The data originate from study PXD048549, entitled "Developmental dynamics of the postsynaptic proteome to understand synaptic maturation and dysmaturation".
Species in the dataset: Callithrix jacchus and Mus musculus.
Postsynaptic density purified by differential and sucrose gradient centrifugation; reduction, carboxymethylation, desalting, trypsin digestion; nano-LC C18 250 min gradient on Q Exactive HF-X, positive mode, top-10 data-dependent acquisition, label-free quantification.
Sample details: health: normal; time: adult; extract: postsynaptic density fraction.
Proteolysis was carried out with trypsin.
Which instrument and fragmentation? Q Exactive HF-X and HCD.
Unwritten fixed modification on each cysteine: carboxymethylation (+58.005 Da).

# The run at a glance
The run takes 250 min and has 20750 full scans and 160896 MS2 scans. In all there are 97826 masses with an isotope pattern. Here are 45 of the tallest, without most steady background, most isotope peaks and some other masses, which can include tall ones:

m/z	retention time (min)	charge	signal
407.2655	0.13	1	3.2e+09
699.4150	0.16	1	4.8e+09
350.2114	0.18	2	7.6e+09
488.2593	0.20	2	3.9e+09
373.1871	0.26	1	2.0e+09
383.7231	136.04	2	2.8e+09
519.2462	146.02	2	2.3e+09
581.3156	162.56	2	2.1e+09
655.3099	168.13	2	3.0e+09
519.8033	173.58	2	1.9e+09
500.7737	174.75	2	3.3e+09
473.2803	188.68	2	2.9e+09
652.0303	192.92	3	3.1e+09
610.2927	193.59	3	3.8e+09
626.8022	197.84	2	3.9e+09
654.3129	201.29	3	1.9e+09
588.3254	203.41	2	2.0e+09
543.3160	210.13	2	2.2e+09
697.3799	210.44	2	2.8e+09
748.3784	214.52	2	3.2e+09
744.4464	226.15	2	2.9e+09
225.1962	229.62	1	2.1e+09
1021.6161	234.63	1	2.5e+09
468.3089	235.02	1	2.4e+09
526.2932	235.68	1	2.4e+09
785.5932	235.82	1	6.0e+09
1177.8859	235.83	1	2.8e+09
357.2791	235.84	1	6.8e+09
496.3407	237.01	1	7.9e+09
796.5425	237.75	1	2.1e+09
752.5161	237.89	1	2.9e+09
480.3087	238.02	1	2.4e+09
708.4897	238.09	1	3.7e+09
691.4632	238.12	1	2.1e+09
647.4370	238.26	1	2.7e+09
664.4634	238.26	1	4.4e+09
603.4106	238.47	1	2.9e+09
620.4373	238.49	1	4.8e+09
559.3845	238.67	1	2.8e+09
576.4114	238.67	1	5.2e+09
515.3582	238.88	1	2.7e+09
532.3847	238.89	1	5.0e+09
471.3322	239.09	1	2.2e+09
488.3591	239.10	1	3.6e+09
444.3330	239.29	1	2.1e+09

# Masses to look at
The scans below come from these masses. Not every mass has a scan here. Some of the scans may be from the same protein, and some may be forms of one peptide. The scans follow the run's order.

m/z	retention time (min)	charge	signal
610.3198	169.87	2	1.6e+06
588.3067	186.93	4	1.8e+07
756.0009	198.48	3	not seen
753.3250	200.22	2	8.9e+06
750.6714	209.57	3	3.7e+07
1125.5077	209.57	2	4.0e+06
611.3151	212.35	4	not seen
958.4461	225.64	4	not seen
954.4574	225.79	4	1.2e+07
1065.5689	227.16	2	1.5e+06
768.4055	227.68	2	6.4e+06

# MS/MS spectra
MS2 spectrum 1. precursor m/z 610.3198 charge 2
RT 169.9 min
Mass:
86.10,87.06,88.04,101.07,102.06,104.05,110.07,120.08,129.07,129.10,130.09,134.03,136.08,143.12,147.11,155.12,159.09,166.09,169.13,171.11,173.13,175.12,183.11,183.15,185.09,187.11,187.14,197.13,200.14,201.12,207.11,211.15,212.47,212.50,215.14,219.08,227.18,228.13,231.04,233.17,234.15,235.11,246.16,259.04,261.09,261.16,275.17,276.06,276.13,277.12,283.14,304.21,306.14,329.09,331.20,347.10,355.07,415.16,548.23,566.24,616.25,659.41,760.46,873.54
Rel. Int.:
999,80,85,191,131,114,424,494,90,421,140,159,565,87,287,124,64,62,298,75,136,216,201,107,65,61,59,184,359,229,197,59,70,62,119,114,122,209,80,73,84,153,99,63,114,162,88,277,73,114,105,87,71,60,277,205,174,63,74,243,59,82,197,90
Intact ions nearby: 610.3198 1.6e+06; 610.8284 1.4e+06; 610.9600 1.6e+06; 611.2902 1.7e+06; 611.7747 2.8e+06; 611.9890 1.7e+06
Labelled peaks:
- 147.11: y1+ +K
- 659.41: y6+
- 760.46: y7+ +T
- 873.54: y8+ +L
- 276.06: b2+ +CN
- 347.10: b3+ +A
- 129.10: y1-H2O+
- 130.09: y1-NH3+
- 259.04: b2-NH3+
- 329.09: b3-H2O+
- 134.03: a1+
- 86.10: L/I immonium
- 87.06: N immonium
- 101.07: Q immonium
Candidate: CNALTTAQIVK (very strong, 99%)
Source protein: Unconventional myosin-Va (MYO5A, F6ZG17)

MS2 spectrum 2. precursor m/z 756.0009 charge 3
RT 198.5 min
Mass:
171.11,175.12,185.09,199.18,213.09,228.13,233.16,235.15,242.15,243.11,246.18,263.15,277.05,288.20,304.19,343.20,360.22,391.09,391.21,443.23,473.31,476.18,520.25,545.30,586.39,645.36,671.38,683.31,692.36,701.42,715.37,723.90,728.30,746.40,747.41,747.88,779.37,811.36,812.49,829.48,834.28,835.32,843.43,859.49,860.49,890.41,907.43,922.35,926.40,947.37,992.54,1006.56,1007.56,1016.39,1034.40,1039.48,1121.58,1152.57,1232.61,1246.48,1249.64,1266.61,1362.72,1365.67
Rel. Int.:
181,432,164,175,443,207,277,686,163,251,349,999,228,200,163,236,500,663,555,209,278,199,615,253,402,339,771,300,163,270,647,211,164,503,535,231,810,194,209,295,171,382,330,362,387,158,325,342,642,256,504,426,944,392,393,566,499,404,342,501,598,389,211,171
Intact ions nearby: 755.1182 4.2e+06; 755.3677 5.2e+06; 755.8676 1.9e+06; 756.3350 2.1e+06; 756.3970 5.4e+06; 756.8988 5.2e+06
Labelled peaks:
- 175.12: y1+ +R
- 288.20: y2+ +I
- 545.30: y4+ +EQ
- 779.37: y6+ +SM(ox)
- 907.43: y7+ +Q
- 1232.61: y10+ +PDL
- 834.28: b7+
- 947.37: b8+ +L
- 1034.40: b9+ +S
- 1246.48: b11+ +PD
- 715.37: y6-CH4SO+
- 843.43: y7-CH4SO+
- 890.41: y7-NH3+
- 1016.39: b9-H2O+
- 233.16: a2+
Candidate: IFCCHGGLSPDLQSM(ox)EQIR (very strong, 99%)
Source protein: Serine/threonine-protein phosphatase PP1-beta catalytic subunit (Ppp1cb, P62141, Mus musculus) (or a close relative)

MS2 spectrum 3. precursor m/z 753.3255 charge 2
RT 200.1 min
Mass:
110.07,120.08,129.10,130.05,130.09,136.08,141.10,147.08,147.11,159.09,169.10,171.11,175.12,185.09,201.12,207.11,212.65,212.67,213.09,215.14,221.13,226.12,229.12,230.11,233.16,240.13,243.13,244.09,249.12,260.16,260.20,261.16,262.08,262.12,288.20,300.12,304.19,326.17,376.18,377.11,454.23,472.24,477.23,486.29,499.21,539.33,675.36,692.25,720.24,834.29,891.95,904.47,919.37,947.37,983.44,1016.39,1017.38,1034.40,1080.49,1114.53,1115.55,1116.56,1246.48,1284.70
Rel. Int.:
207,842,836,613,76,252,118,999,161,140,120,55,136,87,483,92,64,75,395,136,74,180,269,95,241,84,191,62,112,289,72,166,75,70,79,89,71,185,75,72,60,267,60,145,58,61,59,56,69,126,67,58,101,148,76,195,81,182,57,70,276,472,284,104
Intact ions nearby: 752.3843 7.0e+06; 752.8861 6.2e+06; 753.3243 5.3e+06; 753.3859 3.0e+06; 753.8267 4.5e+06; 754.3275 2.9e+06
Compared with scan 2, this peptide measures about 760.34 Da lighter. Shared peaks include that scan's b7+, b8+, b9+ and b11+.
Labelled peaks:
- 147.08: y1+ +Q
- 260.16: y2+ +L
- 472.24: y4+ +PD
- 261.16: b2+ +IF
- 720.24: b5+ +CCH
- 834.29: b7+ +GG
- 947.37: b8+ +L
- 1034.40: b9+ +S
- 1246.48: b11+ +PD
- 130.05: y1-NH3+
- 243.13: y2-NH3+
- 454.23: y4-H2O+
- 1016.39: b9-H2O+
- 233.16: a2+
- 692.25: a5+
- 171.11: internal GL
- 185.09: internal SP
- 201.12: internal LS
- 213.09: internal PD
- 229.12: internal DL
- 300.12: internal SPD
- 326.17: internal PDL
- 110.07: H immonium
- 120.08: F immonium
Candidate: IFCCHGGLSPDLQ (very strong, 99%)
Source protein: Serine/threonine-protein phosphatase PP1-beta catalytic subunit (Ppp1cb, P62141, Mus musculus) (or a close relative)

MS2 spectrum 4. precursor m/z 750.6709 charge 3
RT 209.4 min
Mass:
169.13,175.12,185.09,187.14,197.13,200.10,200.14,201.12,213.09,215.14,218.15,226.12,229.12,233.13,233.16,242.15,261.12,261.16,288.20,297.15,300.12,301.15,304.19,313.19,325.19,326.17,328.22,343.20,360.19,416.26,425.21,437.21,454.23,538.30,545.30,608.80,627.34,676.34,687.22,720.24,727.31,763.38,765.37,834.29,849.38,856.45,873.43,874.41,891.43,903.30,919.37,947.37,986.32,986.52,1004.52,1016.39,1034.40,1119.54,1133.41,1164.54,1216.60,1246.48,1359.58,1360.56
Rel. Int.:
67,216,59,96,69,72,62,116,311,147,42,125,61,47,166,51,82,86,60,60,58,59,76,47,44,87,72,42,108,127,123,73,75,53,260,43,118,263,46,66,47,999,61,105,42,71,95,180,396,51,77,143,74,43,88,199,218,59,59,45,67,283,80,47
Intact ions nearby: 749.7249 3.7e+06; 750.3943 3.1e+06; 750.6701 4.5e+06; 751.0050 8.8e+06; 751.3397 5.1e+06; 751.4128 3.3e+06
Compared with scan 2, the neutral mass is about 15.99 Da lighter. Recurring here: scan 2's b7+, b8+, b9+, b11+, y1+, y2+ and y4+. Moved by the same mass: scan 2's y6+ to 763.38, y7+ to 891.43, y10+ to 1216.60.
Labelled peaks:
- 175.12: y1+ +R
- 288.20: y2+ +I
- 416.26: y3+ +Q
- 545.30: y4+ +E
- 676.34: y5+ +M
- 763.38: y6+ +S
- 891.43: y7+ +Q
- 1004.52: y8+ +L
- 1119.54: y9+ +D
- 1216.60: y10+ +P
- 608.80: y10++
- 261.16: b2+ +IF
- 720.24: b5+ +CCH
- 834.29: b7+ +GG
- 947.37: b8+ +L
- 1034.40: b9+ +S
- 1246.48: b11+ +PD
- 1359.58: b12+ +L
- 873.43: y7-H2O+
- 874.41: y7-NH3+
- 437.21: y7-H2O++
- 1016.39: b9-H2O+
- 233.16: a2+
- 919.37: a8+
- 185.09: internal SP
- 201.12: internal LS
- 213.09: internal PD
- 229.12: internal DL
- 242.15: internal LQ
- 300.12: internal SPD
- 326.17: internal PDL
- 454.23: internal PDLQ
Candidate: IFCCHGGLSPDLQSMEQIR (very strong, 99%)
Source protein: Serine/threonine-protein phosphatase PP1-beta catalytic subunit (Ppp1cb, P62141, Mus musculus) (or a close relative)

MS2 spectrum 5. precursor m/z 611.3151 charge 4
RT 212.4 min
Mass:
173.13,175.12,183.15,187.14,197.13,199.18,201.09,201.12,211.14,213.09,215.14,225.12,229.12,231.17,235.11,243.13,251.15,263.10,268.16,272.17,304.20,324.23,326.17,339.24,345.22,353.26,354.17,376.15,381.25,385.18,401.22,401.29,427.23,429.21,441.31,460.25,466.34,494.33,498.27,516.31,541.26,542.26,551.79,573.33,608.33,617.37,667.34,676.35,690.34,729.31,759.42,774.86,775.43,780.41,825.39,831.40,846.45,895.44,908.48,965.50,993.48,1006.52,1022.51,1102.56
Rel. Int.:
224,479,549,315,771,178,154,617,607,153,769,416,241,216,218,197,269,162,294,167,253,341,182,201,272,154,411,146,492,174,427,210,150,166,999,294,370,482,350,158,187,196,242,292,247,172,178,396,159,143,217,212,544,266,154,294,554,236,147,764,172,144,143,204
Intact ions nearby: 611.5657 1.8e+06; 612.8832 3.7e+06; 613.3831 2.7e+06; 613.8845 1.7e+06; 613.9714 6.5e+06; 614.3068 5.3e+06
Labelled peaks:
- 175.12: y1+ +R
- 401.29: y3+ +LL
- 516.31: y4+ +D
- 617.37: y5+ +T
- 908.48: y7+ +QY
- 965.50: y8+ +G
- 1102.56: y9+ +H
- 551.79: y9++
- 608.33: y10++ +I
- 774.86: y13++ +CGD
- 831.40: y14++ +I
- 895.44: y15++ +K
- 667.34: y17+++ +PL
- 243.13: b2+ +EL
- 225.12: b2-H2O+
- 354.17: b3-H2O+
- 215.14: a2+
- 339.24: internal PLK
Candidate: ELEAPLKICGDIHGQYTDLLR (very strong, 99%)
Source protein: Serine/threonine-protein phosphatase PP1-beta catalytic subunit (Ppp1cb, P62141, Mus musculus)

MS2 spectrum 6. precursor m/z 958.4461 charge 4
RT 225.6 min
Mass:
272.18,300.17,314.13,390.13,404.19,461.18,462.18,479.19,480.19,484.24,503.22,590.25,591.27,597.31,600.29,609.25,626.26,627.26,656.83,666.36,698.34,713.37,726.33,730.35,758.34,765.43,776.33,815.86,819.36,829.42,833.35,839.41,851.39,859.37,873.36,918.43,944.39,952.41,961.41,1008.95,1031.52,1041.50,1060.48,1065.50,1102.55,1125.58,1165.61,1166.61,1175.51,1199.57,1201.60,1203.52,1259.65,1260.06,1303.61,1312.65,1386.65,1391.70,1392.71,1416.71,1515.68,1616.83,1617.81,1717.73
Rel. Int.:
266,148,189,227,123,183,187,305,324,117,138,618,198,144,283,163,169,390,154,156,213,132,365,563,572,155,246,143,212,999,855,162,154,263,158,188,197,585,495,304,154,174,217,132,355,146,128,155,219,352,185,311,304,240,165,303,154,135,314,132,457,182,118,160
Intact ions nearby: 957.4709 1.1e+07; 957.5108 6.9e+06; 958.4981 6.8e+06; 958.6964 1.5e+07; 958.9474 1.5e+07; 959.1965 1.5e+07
Labelled peaks:
- 404.19: y3+ +NDR
- 590.25: y5+ +GE
- 776.33: y6+ +W
- 833.35: y7+ +G
- 961.41: y8+ +Q
- 1060.48: y9+ +V
- 1175.51: y10+ +D
- 1303.61: y11+ +K
- 1515.68: y13+ +PD
- 758.34: y13++
- 815.86: y14++ +D
- 1717.73: y15+ +S
- 859.37: y15++
- 952.41: y16++ +W
- 1008.95: y17++ +L
- 1065.50: y18++ +L
- 1203.52: y20++ +CD
- 1260.06: y21++ +L
- 730.35: b6+
- 829.42: b7+ +V
- 1041.50: b9+ +PD
- 1199.57: b11+ +TG
- 600.29: b11++
- 1312.65: b12+ +L
- 656.83: b12++
- 713.37: b13++ +L
- 851.39: b15++ +CD
- 944.39: y8-NH3+
- 597.31: b5-H2O+
- 666.36: b6-CH4SO+
- 272.18: internal LW-CO
- 300.17: internal LW
- 314.13: internal PTD
- 390.13: internal LCD
- 484.24: internal PDTGL
- 503.22: internal LLCD
Candidate: IM(ox)RPTDVPDTGLLCDLLWSDPDKDVQGWGENDR (very strong, 99%)
Source protein: Serine/threonine-protein phosphatase PP1-beta catalytic subunit (Ppp1cb, P62141, Mus musculus)

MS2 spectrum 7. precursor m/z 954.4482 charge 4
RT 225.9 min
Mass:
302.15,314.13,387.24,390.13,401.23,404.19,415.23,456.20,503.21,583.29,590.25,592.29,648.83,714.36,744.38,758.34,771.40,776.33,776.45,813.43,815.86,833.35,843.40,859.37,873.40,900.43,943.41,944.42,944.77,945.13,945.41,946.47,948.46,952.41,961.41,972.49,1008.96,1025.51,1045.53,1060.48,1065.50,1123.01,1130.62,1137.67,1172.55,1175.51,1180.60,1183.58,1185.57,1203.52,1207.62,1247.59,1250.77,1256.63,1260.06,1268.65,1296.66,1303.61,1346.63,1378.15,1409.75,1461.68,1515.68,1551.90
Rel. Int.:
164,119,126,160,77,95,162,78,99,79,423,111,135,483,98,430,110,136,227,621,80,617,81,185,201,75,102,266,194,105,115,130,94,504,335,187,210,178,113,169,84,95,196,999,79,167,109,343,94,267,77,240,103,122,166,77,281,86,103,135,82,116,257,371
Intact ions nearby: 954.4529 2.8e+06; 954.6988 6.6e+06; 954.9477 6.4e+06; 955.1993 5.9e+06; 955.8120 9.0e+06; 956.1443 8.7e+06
Relative to scan 6, the neutral mass is about 15.99 Da lighter. Recurring here: that scan's y13++, y14++, y15++, y16++, y17++, y18++, y20++ and y21++. Shifted by that mass, divided by the ion's charge: scan 6's b6+ to 714.36, b7+ to 813.43, b9+ to 1025.51, b11+ to 1183.58, b11++ to 592.29.
Labelled peaks:
- 404.19: y3+ +NDR
- 590.25: y5+ +GE
- 776.33: y6+ +W
- 833.35: y7+ +G
- 961.41: y8+ +Q
- 1060.48: y9+ +V
- 1175.51: y10+ +D
- 1303.61: y11+ +K
- 1515.68: y13+ +PD
- 758.34: y13++
- 815.86: y14++ +D
- 859.37: y15++ +S
- 952.41: y16++ +W
- 1008.96: y17++ +L
- 1065.50: y18++ +L
- 1123.01: y19++ +D
- 1203.52: y20++ +C
- 1260.06: y21++ +L
- 401.23: b3+ +IMR
- 714.36: b6+ +PTD
- 813.43: b7+ +V
- 1025.51: b9+ +PD
- 1183.58: b11+ +TG
- 592.29: b11++
- 1296.66: b12+ +L
- 648.83: b12++
- 1409.75: b13+ +L
- 843.40: b15++ +CD
- 1378.15: b24++
- 943.41: y8-H2O+
- 583.29: b11-H2O++
- 1247.59: b22-H2O++
- 314.13: internal PTD
- 390.13: internal LCD
- 503.21: internal LLCD
Candidate: IMRPTDVPDTGLLCDLLWSDPDKDVQGWGENDR (very strong, 99%)
Source protein: Serine/threonine-protein phosphatase PP1-beta catalytic subunit (Ppp1cb, P62141, Mus musculus)

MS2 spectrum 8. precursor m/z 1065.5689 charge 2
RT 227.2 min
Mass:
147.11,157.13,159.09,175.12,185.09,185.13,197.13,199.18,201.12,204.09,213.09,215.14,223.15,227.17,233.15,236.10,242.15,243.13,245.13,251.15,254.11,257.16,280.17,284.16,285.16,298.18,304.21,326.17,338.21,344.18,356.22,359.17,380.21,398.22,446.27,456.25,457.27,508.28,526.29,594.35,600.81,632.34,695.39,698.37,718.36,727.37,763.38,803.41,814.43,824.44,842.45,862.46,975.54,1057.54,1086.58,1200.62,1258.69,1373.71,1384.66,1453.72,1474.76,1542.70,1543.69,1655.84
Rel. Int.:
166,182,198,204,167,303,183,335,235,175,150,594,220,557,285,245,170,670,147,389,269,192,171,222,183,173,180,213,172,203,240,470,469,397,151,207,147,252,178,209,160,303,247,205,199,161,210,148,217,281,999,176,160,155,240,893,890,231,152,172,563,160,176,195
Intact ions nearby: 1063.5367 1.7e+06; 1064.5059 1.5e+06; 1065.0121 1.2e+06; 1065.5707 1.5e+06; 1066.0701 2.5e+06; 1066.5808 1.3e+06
Labelled peaks:
- 233.15: y2+ +TI
- 251.15: b2+ +HI
- 398.22: b3+ +F
- 695.39: b6+ +PVT
- 842.45: b7+ +F
- 1086.58: b9+ +PF
- 1200.62: b10+ +N
- 600.81: b10++
- 1655.84: b15+
- 215.14: y2-H2O+
- 344.18: y3-H2O+
- 457.27: y4-H2O+
- 380.21: b3-H2O+
- 824.44: b7-H2O+
- 1453.72: b13-H2O+
- 727.37: b13-H2O++
- 223.15: a2+
- 280.17: internal PVT-H2O
- 298.18: internal PVT
- 359.17: internal PFN
- 456.25: internal PSSLA
Candidate: HIFPVTFPFNPSSLALETI (strong, 90%)
Source protein: Unconventional myosin-Va (MYO5A, F6ZG17)

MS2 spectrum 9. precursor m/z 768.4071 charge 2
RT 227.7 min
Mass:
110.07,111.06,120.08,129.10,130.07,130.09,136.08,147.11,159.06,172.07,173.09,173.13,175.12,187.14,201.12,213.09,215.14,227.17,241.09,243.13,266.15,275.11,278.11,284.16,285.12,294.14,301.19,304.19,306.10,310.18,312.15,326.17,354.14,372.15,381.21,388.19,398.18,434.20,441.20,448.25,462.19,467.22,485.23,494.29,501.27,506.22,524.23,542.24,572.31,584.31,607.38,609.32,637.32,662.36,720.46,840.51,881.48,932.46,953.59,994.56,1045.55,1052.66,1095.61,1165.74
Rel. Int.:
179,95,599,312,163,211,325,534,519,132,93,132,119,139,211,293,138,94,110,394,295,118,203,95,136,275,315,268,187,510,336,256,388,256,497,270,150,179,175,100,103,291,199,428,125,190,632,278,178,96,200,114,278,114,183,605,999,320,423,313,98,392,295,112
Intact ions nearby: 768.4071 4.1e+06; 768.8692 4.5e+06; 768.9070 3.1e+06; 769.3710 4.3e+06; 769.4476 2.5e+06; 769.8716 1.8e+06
Labelled peaks:
- 147.11: y1+ +K
- 310.18: y2+ +Y
- 381.21: y3+ +A
- 494.29: y4+ +L
- 607.38: y5+ +L
- 720.46: y6+ +L
- 881.48: y7+ +C
- 994.56: y8+ +I
- 1095.61: y9+ +T
- 312.15: b3+ +(pyro)-QSL
- 441.20: b4+ +E
- 542.24: b5+ +T
- 129.10: y1-H2O+
- 130.09: y1-NH3+
- 294.14: b3-H2O+
- 524.23: b5-H2O+
- 637.32: b6-H2O+
- 284.16: a3+
- 388.19: internal ICL
- 501.27: internal ICLL
- 136.08: Y immonium
Candidate: (pyro)-QSLETICLLLAYK (very strong, 99%)
Source protein: Serine/threonine-protein phosphatase PP1-beta catalytic subunit (Ppp1cb, P62141, Mus musculus) (or a close relative)

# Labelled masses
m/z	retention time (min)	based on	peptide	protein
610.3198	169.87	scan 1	CNALTTAQIVK	MYO5A
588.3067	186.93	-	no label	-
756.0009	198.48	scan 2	IFCCHGGLSPDLQSM(ox)EQIR	Ppp1cb (or a close relative)
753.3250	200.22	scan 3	IFCCHGGLSPDLQ	Ppp1cb (or a close relative)
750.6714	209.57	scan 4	IFCCHGGLSPDLQSMEQIR	Ppp1cb (or a close relative)
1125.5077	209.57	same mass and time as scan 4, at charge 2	IFCCHGGLSPDLQSMEQIR	Ppp1cb (or a close relative)
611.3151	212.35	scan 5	ELEAPLKICGDIHGQYTDLLR	Ppp1cb
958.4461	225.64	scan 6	IM(ox)RPTDVPDTGLLCDLLWSDPDKDVQGWGENDR	Ppp1cb
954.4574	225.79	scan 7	IMRPTDVPDTGLLCDLLWSDPDKDVQGWGENDR	Ppp1cb
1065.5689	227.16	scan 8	HIFPVTFPFNPSSLALETI	MYO5A
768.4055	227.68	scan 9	(pyro)-QSLETICLLLAYK	Ppp1cb (or a close relative)

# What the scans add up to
- Scans 1 and 8: 2 peptides of Unconventional myosin-Va (MYO5A, F6ZG17). These scans cover residues 1771-1781 and 1823-1841 of its 1855 residues.
- Scans 2, 3, 4, 5, 6, 7 and 9: 5 peptides of Serine/threonine-protein phosphatase PP1-beta catalytic subunit (Ppp1cb, P62141, Mus musculus). These scans cover residues 53-73, 98-110, 168-186 and 188-220 of its 327 residues. 3 of the peptides could also come from a close relative.